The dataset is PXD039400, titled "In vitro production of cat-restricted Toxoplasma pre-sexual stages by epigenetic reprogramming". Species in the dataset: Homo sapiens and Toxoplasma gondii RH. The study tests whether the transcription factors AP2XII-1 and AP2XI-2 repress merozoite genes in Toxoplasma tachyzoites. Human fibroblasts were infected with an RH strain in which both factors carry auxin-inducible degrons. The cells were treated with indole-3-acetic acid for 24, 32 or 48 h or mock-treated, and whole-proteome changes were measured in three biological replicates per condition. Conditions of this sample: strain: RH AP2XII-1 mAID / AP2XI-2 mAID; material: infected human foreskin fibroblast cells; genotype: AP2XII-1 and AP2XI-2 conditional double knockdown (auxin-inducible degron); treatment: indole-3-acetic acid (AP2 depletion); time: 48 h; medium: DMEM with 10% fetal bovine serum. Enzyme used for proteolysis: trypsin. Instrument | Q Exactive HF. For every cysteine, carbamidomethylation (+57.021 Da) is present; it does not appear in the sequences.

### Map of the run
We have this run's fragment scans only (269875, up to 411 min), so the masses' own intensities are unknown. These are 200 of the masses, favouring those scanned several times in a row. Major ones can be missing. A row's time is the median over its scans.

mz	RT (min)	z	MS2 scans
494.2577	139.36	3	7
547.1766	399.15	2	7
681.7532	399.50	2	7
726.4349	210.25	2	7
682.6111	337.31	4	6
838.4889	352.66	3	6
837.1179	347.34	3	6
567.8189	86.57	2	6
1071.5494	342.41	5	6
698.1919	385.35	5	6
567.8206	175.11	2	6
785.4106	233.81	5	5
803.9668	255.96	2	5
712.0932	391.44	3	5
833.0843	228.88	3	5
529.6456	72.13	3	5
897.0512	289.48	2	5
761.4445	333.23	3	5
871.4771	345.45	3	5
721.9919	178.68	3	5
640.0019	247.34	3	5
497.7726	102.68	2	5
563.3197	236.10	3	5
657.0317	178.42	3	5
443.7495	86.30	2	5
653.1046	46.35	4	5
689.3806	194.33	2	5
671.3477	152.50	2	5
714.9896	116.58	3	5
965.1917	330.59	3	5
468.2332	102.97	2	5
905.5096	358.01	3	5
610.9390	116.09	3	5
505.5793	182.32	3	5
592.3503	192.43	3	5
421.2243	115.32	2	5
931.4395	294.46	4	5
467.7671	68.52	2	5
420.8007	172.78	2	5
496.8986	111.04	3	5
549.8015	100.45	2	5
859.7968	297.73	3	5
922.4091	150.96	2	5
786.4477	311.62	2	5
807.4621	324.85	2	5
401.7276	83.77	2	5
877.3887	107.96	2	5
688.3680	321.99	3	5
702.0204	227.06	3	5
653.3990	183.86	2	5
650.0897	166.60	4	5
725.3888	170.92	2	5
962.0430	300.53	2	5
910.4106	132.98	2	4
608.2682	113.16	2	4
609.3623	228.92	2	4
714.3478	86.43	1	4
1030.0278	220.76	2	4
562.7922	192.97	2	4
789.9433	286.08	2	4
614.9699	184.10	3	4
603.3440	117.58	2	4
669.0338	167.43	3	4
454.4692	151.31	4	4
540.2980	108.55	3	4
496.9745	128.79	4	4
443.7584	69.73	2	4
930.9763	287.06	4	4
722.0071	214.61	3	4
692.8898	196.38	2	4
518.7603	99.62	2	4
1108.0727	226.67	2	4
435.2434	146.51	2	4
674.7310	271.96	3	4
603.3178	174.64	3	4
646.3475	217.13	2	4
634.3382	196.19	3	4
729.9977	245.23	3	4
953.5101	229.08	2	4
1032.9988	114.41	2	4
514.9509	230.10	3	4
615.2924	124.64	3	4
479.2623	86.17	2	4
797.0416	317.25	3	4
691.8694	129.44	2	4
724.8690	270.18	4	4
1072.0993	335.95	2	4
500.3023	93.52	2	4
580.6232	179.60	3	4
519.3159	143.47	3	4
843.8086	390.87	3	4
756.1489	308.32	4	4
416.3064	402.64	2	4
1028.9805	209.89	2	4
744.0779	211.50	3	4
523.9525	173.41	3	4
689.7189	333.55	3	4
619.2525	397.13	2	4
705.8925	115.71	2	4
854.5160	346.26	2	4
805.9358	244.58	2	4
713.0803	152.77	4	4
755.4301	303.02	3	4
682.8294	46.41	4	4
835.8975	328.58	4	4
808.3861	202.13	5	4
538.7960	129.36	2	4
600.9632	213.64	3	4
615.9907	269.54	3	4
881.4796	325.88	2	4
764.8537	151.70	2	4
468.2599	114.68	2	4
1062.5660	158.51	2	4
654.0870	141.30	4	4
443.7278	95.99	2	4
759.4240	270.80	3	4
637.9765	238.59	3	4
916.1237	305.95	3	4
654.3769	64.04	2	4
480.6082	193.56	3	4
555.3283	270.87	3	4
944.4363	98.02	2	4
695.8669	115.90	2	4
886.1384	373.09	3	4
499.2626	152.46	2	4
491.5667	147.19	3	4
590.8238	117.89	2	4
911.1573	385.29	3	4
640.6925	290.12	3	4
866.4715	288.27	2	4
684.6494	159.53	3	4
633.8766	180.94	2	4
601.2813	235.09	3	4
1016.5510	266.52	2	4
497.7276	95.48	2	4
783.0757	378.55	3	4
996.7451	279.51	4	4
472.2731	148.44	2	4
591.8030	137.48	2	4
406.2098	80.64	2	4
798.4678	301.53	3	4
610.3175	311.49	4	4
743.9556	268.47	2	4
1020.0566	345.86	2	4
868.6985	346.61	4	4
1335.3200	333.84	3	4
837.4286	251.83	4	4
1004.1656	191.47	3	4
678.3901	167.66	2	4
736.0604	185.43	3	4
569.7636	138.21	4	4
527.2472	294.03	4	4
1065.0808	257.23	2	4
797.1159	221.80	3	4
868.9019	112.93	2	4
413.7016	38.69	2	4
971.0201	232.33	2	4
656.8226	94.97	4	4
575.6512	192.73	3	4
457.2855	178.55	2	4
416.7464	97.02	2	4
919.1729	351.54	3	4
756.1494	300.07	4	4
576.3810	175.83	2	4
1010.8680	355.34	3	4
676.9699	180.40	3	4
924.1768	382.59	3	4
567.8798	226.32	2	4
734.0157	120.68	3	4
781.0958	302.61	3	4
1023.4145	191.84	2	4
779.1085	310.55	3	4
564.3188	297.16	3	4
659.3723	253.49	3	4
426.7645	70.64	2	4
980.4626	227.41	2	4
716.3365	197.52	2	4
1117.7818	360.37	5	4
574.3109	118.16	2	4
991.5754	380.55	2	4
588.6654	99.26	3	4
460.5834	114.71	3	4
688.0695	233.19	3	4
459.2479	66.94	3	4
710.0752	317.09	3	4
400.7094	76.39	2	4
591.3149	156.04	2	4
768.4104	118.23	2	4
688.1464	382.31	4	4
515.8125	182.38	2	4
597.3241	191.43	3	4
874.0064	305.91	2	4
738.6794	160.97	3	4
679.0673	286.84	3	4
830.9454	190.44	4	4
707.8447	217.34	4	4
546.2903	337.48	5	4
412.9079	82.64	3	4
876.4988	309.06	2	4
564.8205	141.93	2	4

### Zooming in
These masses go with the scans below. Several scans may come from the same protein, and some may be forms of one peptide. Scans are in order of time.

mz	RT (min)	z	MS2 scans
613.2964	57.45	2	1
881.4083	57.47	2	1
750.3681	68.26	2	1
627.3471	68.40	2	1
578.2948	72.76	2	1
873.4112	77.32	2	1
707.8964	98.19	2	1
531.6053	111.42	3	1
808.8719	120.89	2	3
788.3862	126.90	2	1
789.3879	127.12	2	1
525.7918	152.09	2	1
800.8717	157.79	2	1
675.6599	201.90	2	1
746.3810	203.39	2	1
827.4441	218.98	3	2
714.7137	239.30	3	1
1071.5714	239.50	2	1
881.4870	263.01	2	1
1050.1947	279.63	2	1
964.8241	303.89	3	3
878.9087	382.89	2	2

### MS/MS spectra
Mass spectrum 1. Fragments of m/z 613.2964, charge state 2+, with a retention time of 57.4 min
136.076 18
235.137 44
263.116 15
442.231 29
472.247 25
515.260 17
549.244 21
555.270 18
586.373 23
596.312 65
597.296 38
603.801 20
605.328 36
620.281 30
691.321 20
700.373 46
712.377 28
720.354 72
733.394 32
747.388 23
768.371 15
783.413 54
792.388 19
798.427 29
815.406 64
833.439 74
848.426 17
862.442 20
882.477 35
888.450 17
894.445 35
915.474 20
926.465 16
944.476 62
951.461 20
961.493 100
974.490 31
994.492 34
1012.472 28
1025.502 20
Potential peptides: {"EAYEM(ox)AVQLR": "55%", "anything else": "45%"}
From: AP2 domain transcription factor AP2X-4 (BN1205_064720, B9Q7F5, Toxoplasma gondii), if the peptide is right
Peaks accounted for: 586.373 [y5] | 733.394 [y6] | 862.442 [y7] | 1025.502 [y8] | 136.076 [imm(Y)]

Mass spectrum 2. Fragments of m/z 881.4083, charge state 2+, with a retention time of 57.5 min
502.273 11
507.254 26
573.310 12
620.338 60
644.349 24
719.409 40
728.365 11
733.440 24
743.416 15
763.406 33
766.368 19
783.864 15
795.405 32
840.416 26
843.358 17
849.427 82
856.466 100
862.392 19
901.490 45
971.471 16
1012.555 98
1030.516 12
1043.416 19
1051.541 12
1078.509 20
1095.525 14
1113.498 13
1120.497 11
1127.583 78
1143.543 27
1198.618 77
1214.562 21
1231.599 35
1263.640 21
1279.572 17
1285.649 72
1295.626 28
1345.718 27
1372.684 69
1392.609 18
Potential peptides: {"(ac)-AEM(ox)SSADGVHVLSGTSR": "99%"}
From: AP2 domain transcription factor AP2X-4 (BN1205_064720, B9Q7F5, Toxoplasma gondii)
Peaks accounted for: 507.254 [y5] | 620.338 [y6] | 719.409 [y7] | 856.466 [y8] | 1012.555 [y10] | 1127.583 [y11] | 1198.618 [y12] | 1285.649 [y13] | 1372.684 [y14] | 1043.416 [b10]

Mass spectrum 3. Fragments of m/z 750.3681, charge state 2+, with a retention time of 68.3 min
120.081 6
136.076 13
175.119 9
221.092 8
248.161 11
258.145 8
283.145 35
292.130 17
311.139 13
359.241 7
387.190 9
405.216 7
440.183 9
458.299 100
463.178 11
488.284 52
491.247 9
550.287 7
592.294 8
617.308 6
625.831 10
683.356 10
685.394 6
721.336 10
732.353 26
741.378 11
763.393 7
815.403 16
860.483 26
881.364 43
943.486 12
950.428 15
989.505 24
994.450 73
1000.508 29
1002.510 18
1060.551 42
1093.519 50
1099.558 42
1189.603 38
Potential peptides: {"YFEAEDSTVPITK": "99%"}
From: AP2 domain transcription factor AP2X-4 (BN1205_064720, B9Q7F5, Toxoplasma gondii)
Peaks accounted for: 248.161 [y2] | 458.299 [y4] | 860.483 [y8] | 989.505 [y9] | 1060.551 [y10] | 1189.603 [y11] | 311.139 [b2] | 440.183 [b3] | 283.145 [a2] | 120.081 [imm(F)] | 136.076 [imm(Y)]

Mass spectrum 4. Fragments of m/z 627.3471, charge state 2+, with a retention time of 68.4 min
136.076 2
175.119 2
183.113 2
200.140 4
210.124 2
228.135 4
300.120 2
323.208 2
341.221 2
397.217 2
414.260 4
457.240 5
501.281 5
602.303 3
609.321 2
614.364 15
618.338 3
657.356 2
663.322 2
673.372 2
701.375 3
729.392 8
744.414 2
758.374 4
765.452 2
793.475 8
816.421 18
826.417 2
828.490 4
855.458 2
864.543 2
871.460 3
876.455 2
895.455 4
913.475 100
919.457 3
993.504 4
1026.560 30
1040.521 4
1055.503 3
Potential peptides: {"QVLPSDLSPAAR": "99%"}
From: AP2 domain transcription factor AP2X-4 (BN1205_064720, B9Q7F5, Toxoplasma gondii)
Peaks accounted for: 175.119 [y1] | 501.281 [y5] | 614.364 [y6] | 729.392 [y7] | 816.421 [y8] | 913.475 [y9] | 457.240 [y9++] | 1026.560 [y10] | 228.135 [b2] | 341.221 [b3] | 397.217 [y4-NH3] | 210.124 [b2-H2O] | 323.208 [b3-H2O] | 200.140 [a2] | 618.338 [p-H2O++] | 300.120 [internal-PSD]

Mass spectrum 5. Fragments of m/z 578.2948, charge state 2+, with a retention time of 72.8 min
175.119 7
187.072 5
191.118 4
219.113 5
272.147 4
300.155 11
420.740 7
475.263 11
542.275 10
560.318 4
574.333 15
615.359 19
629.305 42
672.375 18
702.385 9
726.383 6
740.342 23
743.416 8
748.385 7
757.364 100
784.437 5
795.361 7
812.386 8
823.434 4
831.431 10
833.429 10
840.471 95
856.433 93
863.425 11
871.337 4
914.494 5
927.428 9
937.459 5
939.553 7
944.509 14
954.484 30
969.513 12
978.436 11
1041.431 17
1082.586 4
Potential peptides: {"DALVQSGFYR": "99%"}
From: AP2 domain transcription factor AP2X-4 (BN1205_064720, B9Q7F5, Toxoplasma gondii)
Peaks accounted for: 175.119 [y1] | 542.275 [y4] | 629.305 [y5] | 757.364 [y6] | 856.433 [y7] | 969.513 [y8] | 187.072 [b2] | 300.155 [b3] | 740.342 [y6-NH3]

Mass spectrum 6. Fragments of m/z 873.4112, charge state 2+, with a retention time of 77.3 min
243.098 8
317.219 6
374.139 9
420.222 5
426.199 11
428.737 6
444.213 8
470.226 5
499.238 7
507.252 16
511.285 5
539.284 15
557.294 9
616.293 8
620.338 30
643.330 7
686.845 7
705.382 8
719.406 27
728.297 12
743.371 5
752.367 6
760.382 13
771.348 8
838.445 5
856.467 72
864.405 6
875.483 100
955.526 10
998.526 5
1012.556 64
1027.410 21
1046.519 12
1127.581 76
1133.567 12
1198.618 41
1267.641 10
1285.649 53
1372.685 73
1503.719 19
Relative to scan 2, the neutral mass is about 15.99 Da lighter. Recurring here: that scan's y6, y7, y8, y10, y11, y12, y13 and y14. Shifted by that mass: that scan's b10 to 1027.410.
Potential peptides: {"(ac)-AEMSSADGVHVLSGTSR": "99%"}
From: AP2 domain transcription factor AP2X-4 (BN1205_064720, B9Q7F5, Toxoplasma gondii)
Peaks accounted for: 420.222 [y4] | 507.252 [y5] | 620.338 [y6] | 719.406 [y7] | 856.467 [y8] | 428.737 [y8++] | 955.526 [y9] | 1012.556 [y10] | 1127.581 [y11] | 1198.618 [y12] | 1285.649 [y13] | 643.330 [y13++] | 1372.685 [y14] | 686.845 [y14++] | 1503.719 [y15] | 752.367 [y15++] | 243.098 [b2] | 374.139 [b3] | 1027.410 [b10] | 1267.641 [y13-H2O] | 864.405 [p-H2O++]

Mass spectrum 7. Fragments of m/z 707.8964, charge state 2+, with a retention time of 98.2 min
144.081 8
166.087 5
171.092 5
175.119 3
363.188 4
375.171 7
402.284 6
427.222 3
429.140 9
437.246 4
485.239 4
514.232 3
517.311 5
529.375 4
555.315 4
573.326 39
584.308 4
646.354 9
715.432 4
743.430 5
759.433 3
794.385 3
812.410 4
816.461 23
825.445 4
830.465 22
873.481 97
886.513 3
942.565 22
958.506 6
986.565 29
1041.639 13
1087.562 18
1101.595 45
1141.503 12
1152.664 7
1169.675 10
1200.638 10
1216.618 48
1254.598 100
Potential peptides: {"LTIEQSGIPLTDK": "99%"}
From: Activator of hsp90 atpase 1 family protein (TGRH88_028480, A0A7J6K9L6, Toxoplasma gondii)
Peaks accounted for: 363.188 [y3] | 573.326 [y5] | 743.430 [y7] | 830.465 [y8] | 958.506 [y9] | 1087.562 [y10] | 1200.638 [y11] | 555.315 [y5-H2O] | 825.445 [b8-NH3]
Apparently also in the isolation window: VM(ox)QVLNADAIVVK (2+, m/z 708.40): 375.171 [b3] | 529.375 [y5] | 715.432 [y7] | 942.565 [y9]

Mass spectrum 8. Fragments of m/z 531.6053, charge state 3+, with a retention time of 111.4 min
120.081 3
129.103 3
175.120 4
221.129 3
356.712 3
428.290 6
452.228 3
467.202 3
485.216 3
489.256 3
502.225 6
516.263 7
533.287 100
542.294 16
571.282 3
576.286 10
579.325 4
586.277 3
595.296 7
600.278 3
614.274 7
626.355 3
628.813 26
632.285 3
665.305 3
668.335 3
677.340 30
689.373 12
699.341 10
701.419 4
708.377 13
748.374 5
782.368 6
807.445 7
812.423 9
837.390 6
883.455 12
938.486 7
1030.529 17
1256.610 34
Potential peptides: {"APAPPEFGHLSQWR": "99%"}
From: TPR repeat region protein (BN1205_076455, A0A0F7V180, Toxoplasma gondii)
Peaks accounted for: 175.120 [y1] | 489.256 [y3] | 576.286 [y4] | 689.373 [y5] | 883.455 [y7] | 1030.529 [y8] | 1256.610 [y10] | 628.813 [y10++] | 677.340 [y11++] | 571.282 [y9-H2O++] | 668.335 [y11-H2O++] | 665.305 [internal-PPEFGH] | 120.081 [imm(F)]

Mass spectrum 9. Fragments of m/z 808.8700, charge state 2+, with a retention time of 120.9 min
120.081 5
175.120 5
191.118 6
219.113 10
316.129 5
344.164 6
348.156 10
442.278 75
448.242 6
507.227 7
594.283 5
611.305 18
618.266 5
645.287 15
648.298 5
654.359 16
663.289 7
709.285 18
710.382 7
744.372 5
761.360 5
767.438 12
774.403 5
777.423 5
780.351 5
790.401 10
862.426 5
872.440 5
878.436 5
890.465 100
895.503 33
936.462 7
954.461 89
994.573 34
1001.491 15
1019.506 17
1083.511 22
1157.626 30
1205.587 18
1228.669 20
Potential peptides: {"FAEWEPM(ox)VYSDVK": "99%"}
From: Activator of hsp90 atpase 1 family protein (TGRH88_028480, A0A7J6K9L6, Toxoplasma gondii)
Peaks accounted for: 448.242 [y4] | 611.305 [y5] | 710.382 [y6] | 954.461 [y8] | 1083.511 [y9] | 219.113 [b2] | 348.156 [b3] | 594.283 [y5-NH3] | 890.465 [y8-CH4SO] | 936.462 [y8-H2O] | 1019.506 [y9-CH4SO] | 1205.587 [y10-CH4SO] | 191.118 [a2] | 344.164 [internal-PM(ox)V] | 507.227 [internal-PM(ox)VY] | 709.285 [internal-PM(ox)VYSD] | 120.081 [imm(F)]
Apparently also in the isolation window: TTGEAYVQLPDPGLR (2+, m/z 808.92): 175.120 [y1] | 442.278 [y4] | 654.359 [y6] | 895.503 [y8] | 994.573 [y9] | 1228.669 [y11]

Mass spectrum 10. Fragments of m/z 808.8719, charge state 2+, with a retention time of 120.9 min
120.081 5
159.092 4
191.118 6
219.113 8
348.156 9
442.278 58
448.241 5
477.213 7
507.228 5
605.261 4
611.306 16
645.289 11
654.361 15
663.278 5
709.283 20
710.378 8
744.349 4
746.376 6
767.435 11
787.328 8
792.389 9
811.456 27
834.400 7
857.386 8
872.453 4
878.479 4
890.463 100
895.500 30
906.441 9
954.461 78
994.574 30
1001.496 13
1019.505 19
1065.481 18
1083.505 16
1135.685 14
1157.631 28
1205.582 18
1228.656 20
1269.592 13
The same precursor as scan 9 and at about the same time. Shared peaks include that scan's b2, b3, y4, y5, y6, y8 and y9.
Potential peptides: {"FAEWEPM(ox)VYSDVK": "99%"}
From: Activator of hsp90 atpase 1 family protein (TGRH88_028480, A0A7J6K9L6, Toxoplasma gondii)
Peaks accounted for: 448.241 [y4] | 611.306 [y5] | 710.378 [y6] | 954.461 [y8] | 1083.505 [y9] | 1269.592 [y10] | 219.113 [b2] | 348.156 [b3] | 663.278 [b5] | 890.463 [y8-CH4SO] | 1019.505 [y9-CH4SO] | 1205.582 [y10-CH4SO] | 191.118 [a2] | 507.228 [internal-PM(ox)VY] | 709.283 [internal-PM(ox)VYSD] | 120.081 [imm(F)] | 159.092 [imm(W)]
Apparently also in the isolation window: TTGEAYVQLPDPGLR (2+, m/z 808.92): 442.278 [y4] | 654.361 [y6] | 895.500 [y8] | 994.574 [y9] | 1157.631 [y10]

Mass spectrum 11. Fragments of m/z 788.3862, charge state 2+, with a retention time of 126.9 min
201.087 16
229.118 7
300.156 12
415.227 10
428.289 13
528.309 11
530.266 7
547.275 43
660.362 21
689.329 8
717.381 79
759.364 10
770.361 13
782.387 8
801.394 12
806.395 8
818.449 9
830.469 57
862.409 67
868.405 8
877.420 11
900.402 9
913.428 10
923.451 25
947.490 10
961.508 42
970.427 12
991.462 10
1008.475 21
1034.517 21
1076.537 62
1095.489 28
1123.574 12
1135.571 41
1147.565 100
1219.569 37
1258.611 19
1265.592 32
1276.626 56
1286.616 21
Potential peptides: {"AEVEADMLGIGDVEK": "99%"}
From: AP2 domain transcription factor AP2X-4 (BN1205_064720, B9Q7F5, Toxoplasma gondii)
Peaks accounted for: 547.275 [y5] | 660.362 [y6] | 717.381 [y7] | 830.469 [y8] | 961.508 [y9] | 1076.537 [y10] | 1147.565 [y11] | 1276.626 [y12] | 201.087 [b2] | 300.156 [b3] | 530.266 [y10-NH3++] | 1258.611 [y12-H2O] | 229.118 [internal-EV]

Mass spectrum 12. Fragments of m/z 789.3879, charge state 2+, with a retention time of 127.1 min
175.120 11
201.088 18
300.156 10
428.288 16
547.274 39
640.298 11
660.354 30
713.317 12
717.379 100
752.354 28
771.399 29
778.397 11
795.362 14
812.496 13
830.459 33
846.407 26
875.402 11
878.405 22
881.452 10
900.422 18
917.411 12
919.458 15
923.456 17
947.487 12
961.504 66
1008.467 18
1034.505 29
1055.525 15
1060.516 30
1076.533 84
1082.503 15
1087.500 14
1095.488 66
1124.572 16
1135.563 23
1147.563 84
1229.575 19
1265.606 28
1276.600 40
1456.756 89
Potential peptides: {"AEVEADMLGIGDVEK via the M+2 peak": "99%"}
From: AP2 domain transcription factor AP2X-4 (BN1205_064720, B9Q7F5, Toxoplasma gondii)
Peaks accounted for: 547.274 [y5] | 660.354 [y6] | 717.379 [y7] | 830.459 [y8] | 961.504 [y9] | 1076.533 [y10] | 1147.563 [y11] | 1276.600 [y12] | 201.088 [b2] | 300.156 [b3]

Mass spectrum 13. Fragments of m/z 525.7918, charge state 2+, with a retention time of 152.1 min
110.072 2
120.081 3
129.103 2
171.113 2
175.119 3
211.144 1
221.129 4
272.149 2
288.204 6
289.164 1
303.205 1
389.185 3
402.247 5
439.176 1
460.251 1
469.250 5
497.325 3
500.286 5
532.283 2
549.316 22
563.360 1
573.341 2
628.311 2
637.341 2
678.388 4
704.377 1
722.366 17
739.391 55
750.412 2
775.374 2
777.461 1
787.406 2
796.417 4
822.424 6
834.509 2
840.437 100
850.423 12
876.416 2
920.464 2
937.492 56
Potential peptides: no peptide assigned

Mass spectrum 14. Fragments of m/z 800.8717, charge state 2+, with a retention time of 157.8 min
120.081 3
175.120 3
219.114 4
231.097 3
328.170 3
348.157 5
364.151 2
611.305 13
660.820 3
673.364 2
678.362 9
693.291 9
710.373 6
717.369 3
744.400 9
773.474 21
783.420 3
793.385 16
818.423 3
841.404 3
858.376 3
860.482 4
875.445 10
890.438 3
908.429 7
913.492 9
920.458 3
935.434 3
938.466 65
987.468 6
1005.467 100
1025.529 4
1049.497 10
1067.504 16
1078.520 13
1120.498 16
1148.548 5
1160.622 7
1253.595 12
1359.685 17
Against scan 9, the neutral mass is about 16.00 Da lighter. The peaks in common include that scan's b2, b3, y5 and y6. Shifted by that mass: scan 9's y8 to 938.466, y9 to 1067.504.
Potential peptides: {"FAEWEPMVYSDVK": "99%"}
From: Activator of hsp90 atpase 1 family protein (TGRH88_028480, A0A7J6K9L6, Toxoplasma gondii)
Peaks accounted for: 611.305 [y5] | 710.373 [y6] | 841.404 [y7] | 938.466 [y8] | 1067.504 [y9] | 1253.595 [y10] | 219.114 [b2] | 348.157 [b3] | 920.458 [y8-H2O] | 1049.497 [y9-H2O] | 328.170 [internal-PMV] | 693.291 [internal-PMVYSD] | 120.081 [imm(F)]
Apparently also in the isolation window: TETFDPDDFLGGER (2+, m/z 799.86): 175.120 [y1] | 231.097 [b2] | 678.362 [y6] | 793.385 [y7] | 1005.467 [y9] | 1120.498 [y10]

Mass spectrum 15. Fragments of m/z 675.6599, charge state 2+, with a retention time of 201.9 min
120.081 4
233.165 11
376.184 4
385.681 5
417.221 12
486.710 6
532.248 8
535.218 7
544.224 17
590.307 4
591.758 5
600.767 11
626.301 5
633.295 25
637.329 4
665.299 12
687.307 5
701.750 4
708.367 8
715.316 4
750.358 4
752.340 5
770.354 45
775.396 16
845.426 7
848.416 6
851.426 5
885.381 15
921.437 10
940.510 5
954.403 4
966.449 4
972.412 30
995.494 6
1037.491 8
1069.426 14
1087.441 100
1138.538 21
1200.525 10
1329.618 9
Potential peptides: no peptide assigned

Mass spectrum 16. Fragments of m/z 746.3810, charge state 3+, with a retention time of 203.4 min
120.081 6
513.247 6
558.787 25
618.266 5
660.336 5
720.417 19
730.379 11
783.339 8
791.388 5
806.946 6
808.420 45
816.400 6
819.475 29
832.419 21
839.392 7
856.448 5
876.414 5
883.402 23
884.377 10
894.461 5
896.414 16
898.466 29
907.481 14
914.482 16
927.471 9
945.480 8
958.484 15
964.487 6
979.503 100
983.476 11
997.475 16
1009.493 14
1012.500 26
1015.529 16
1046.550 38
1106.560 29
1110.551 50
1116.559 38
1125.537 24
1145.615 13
Potential peptides: unidentified

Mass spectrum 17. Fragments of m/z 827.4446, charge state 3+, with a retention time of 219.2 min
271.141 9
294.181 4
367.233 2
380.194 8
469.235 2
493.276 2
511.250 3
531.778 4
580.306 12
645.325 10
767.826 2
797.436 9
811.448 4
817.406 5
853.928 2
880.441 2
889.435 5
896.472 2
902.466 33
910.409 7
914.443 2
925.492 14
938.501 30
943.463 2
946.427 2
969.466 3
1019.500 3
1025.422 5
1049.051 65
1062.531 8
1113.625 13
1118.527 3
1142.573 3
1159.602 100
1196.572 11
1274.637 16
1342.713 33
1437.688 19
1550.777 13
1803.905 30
Potential peptides: {"AAQLPPVPGVIYDPHQYQFLAR": "99%"}
From: AP2 domain transcription factor AP2X-4 (BN1205_064720, B9Q7F5, Toxoplasma gondii)
Peaks accounted for: 797.436 [y6] | 925.492 [y7] | 531.778 [y8++] | 1159.602 [y9] | 580.306 [y9++] | 1274.637 [y10] | 1437.688 [y11] | 1550.777 [y12] | 853.928 [y14++] | 1803.905 [y15] | 902.466 [y15++] | 1049.051 [y18++] | 271.141 [b3] | 1142.573 [y9-NH3] | 294.181 [internal-PPV] | 367.233 [internal-PGVI] | 645.325 [internal-PGVIYD]

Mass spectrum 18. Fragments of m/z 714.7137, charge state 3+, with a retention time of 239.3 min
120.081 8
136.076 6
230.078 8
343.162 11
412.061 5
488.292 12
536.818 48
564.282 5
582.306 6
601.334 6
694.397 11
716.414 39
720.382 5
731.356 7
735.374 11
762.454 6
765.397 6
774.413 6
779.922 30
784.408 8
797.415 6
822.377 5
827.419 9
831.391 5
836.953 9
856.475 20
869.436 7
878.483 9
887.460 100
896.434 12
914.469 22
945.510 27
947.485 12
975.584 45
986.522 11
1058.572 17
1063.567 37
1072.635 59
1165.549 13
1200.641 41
Potential peptides: {"NDLQITGSLHSVDQFLNIK": "90%"}
From: U6 snRNA-associated Sm-like protein LSm2 (BN1205_053980, A0A125YG93, Toxoplasma gondii)
Peaks accounted for: 762.454 [y6] | 1200.641 [y10] | 779.922 [y14++] | 230.078 [b2] | 343.162 [b3] | 720.382 [y13-H2O++] | 488.292 [internal-FLNI] | 120.081 [imm(F)]

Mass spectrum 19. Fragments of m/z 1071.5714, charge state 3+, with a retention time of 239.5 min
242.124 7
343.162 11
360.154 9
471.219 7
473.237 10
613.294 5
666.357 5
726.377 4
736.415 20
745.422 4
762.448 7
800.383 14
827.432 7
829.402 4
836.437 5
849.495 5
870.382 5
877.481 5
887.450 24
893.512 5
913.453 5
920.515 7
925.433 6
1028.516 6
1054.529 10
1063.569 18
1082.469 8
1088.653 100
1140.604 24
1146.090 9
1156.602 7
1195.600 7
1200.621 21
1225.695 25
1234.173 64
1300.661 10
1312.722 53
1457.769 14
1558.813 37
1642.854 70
Compared with scan 18, the neutral mass is about 1070.57 Da heavier. Shared peaks include that scan's y6 and y10. Shifted by that mass: scan 18's b2 to 1300.661 (b11 here).
Potential peptides: {"QTQIMVELKNDLQITGSLHSVDQFLNIK": "90%"}
From: U6 snRNA-associated Sm-like protein LSm2 (BN1205_053980, A0A125YG93, Toxoplasma gondii)
Peaks accounted for: 762.448 [y6] | 877.481 [y7] | 1063.569 [y9] | 1200.621 [y10] | 1457.769 [y13] | 1558.813 [y14] | 1300.661 [b11] | 745.422 [y6-NH3]

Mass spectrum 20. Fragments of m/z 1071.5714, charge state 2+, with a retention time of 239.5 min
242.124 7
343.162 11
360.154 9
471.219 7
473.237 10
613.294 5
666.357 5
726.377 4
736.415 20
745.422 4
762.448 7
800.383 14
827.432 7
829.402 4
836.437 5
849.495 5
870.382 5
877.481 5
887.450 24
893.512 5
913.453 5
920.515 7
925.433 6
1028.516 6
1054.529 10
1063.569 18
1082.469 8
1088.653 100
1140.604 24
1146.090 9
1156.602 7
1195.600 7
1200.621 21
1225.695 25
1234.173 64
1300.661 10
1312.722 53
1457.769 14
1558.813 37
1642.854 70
The same neutral mass as scan 18, at another charge and at about the same time. Shared peaks include that scan's b3, y6 and y10.
Potential peptides: {"NDLQITGSLHSVDQFLNIK": "99%"}
From: U6 snRNA-associated Sm-like protein LSm2 (BN1205_053980, A0A125YG93, Toxoplasma gondii)
Peaks accounted for: 762.448 [y6] | 877.481 [y7] | 1063.569 [y9] | 1200.621 [y10] | 1457.769 [y13] | 1558.813 [y14] | 343.162 [b3] | 471.219 [b4] | 829.402 [b8] | 745.422 [y6-NH3]

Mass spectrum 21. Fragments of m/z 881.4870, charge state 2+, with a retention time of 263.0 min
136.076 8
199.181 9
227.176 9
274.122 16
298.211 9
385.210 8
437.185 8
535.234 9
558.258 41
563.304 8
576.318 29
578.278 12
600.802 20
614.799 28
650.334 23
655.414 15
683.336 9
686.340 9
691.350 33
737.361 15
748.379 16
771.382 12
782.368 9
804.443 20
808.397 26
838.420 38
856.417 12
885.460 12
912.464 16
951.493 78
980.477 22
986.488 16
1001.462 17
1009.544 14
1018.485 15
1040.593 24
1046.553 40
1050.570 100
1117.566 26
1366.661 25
Potential peptides: {"ILAAENVVLFDCLVGK via the M+1 peak": "90%"}
From: TPR repeat region protein (BN1205_076455, A0A0F7V180, Toxoplasma gondii)
Peaks accounted for: 576.318 [y5] | 691.350 [y6] | 838.420 [y7] | 951.493 [y8] | 1050.570 [y9] | 227.176 [b2] | 298.211 [b3] | 199.181 [a2] | 385.210 [internal-LAAE]

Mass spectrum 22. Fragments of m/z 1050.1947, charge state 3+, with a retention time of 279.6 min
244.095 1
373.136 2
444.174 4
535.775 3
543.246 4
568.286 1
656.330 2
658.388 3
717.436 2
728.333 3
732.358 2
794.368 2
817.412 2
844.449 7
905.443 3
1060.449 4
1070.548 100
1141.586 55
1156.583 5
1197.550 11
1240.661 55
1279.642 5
Potential peptides: no confident match
Several fragments fit a peptide of similar m/z: NEEAVGQSELASLASSMTVTAPEGEALEVAR (3+, m/z 1049.52): 244.095 [b2] | 373.136 [b3] | 444.174 [b4] | 658.388 [y6] | 844.449 [y8] | 1070.548 [y10] | 1141.586 [y11]

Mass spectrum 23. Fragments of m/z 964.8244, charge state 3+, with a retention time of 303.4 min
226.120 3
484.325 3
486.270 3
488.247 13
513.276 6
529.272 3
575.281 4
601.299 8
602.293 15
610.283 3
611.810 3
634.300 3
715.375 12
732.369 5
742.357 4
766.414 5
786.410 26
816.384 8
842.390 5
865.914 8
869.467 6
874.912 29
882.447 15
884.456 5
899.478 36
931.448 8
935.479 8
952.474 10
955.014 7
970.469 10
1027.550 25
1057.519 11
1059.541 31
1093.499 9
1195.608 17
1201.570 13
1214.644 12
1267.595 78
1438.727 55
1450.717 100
Potential peptides: none found
Several fragments fit a peptide of similar m/z: SDRIEPLTFYLDPQWQLALNPSER (3+, m/z 963.49): 488.247 [y4] | 602.293 [y5] | 715.375 [y6] | 786.410 [y7] | 1027.550 [y9] | 1059.541 [b9] | 1450.717 [b12]

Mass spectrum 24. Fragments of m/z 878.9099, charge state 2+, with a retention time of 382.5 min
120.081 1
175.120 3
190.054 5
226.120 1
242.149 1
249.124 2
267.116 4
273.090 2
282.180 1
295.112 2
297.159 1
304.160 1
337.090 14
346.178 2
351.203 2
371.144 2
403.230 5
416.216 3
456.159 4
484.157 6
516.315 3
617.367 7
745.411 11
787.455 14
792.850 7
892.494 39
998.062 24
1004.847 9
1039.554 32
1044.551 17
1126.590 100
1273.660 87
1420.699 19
Potential peptides: {"(ac)-M(ox)M(ox)FFSFFQTLVER": "99%"}
From: U6 snRNA-associated Sm-like protein LSm2 (BN1205_053980, A0A125YG93, Toxoplasma gondii)
Peaks accounted for: 175.120 [y1] | 304.160 [y2] | 403.230 [y3] | 516.315 [y4] | 617.367 [y5] | 745.411 [y6] | 892.494 [y7] | 1039.554 [y8] | 1126.590 [y9] | 1273.660 [y10] | 190.054 [b1] | 337.090 [b2] | 484.157 [b3] | 273.090 [b2-CH4SO] | 456.159 [a3] | 267.116 [internal-M(ox)F-CO] | 295.112 [internal-M(ox)F] | 120.081 [imm(F)]

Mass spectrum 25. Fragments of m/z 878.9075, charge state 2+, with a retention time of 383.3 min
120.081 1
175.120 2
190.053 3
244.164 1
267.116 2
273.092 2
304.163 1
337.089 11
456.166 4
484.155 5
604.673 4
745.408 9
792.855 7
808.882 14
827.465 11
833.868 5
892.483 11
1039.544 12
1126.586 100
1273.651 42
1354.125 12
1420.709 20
The same precursor as scan 24. The peaks in common include scan 24's b3, y1, y2, y6, y7, y8, y9 and y10.
Potential peptides: {"(ac)-M(ox)M(ox)FFSFFQTLVER": "99%"}
From: U6 snRNA-associated Sm-like protein LSm2 (BN1205_053980, A0A125YG93, Toxoplasma gondii)
Peaks accounted for: 175.120 [y1] | 304.163 [y2] | 745.408 [y6] | 892.483 [y7] | 1039.544 [y8] | 1126.586 [y9] | 1273.651 [y10] | 1420.709 [y11] | 190.053 [b1] | 337.089 [b2] | 484.155 [b3] | 273.092 [b2-CH4SO] | 456.166 [a3] | 120.081 [imm(F)]

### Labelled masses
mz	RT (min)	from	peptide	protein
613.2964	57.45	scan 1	EAYEM(ox)AVQLR (uncertain)	AP2 domain transcription factor AP2X-4 (B9Q7F5), if the peptide is right
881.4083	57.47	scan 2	(ac)-AEM(ox)SSADGVHVLSGTSR	AP2 domain transcription factor AP2X-4 (B9Q7F5)
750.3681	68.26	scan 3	YFEAEDSTVPITK	AP2 domain transcription factor AP2X-4 (B9Q7F5)
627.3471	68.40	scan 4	QVLPSDLSPAAR	AP2 domain transcription factor AP2X-4 (B9Q7F5)
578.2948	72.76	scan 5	DALVQSGFYR	AP2 domain transcription factor AP2X-4 (B9Q7F5)
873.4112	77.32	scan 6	(ac)-AEMSSADGVHVLSGTSR	AP2 domain transcription factor AP2X-4 (B9Q7F5)
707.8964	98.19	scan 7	LTIEQSGIPLTDK	Activator of hsp90 atpase 1 family protein (A0A7J6K9L6)
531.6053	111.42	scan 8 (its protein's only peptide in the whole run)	APAPPEFGHLSQWR	TPR repeat region protein (A0A0F7V180) (rests on one peptide)
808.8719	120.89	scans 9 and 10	FAEWEPM(ox)VYSDVK	Activator of hsp90 atpase 1 family protein (A0A7J6K9L6)
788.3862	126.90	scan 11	AEVEADMLGIGDVEK	AP2 domain transcription factor AP2X-4 (B9Q7F5)
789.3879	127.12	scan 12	AEVEADMLGIGDVEK via the M+2 peak	AP2 domain transcription factor AP2X-4 (B9Q7F5)
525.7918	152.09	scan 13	unlabelled	-
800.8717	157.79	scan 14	FAEWEPMVYSDVK	Activator of hsp90 atpase 1 family protein (A0A7J6K9L6)
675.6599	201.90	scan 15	unlabelled	-
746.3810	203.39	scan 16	unlabelled	-
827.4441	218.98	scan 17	AAQLPPVPGVIYDPHQYQFLAR	AP2 domain transcription factor AP2X-4 (B9Q7F5)
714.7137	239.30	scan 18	NDLQITGSLHSVDQFLNIK	U6 snRNA-associated Sm-like protein LSm2 (A0A125YG93)
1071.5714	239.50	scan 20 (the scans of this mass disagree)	NDLQITGSLHSVDQFLNIK	U6 snRNA-associated Sm-like protein LSm2 (A0A125YG93)
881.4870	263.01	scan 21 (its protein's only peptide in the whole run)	ILAAENVVLFDCLVGK via the M+1 peak	TPR repeat region protein (A0A0F7V180) (rests on one peptide)
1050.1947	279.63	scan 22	unlabelled	-
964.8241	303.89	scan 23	unlabelled	-
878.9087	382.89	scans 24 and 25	(ac)-M(ox)M(ox)FFSFFQTLVER	U6 snRNA-associated Sm-like protein LSm2 (A0A125YG93)

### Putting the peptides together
- Scans 2, 3, 4, 5, 6, 11, 12 and 17: 6 peptides of AP2 domain transcription factor AP2X-4 (BN1205_064720, B9Q7F5, Toxoplasma gondii). These scans cover residues 2-18, 459-493, 709-723, 795-806 and 823-832 of its 896 residues. Scan 1 may belong here too.
- Scans 7, 9, 10 and 14: 2 peptides of Activator of hsp90 atpase 1 family protein (TGRH88_028480, A0A7J6K9L6, Toxoplasma gondii). These scans cover residues 109-121 and 134-146 of its 178 residues.
- Scans 8 and 21: 2 peptides of TPR repeat region protein (BN1205_076455, A0A0F7V180, Toxoplasma gondii). These scans cover residues 155-170 and 175-188 of its 217 residues.
- Scans 18, 19, 20, 24 and 25: 3 peptides of U6 snRNA-associated Sm-like protein LSm2 (BN1205_053980, A0A125YG93, Toxoplasma gondii). These scans cover residues 1-41 of its 101 residues.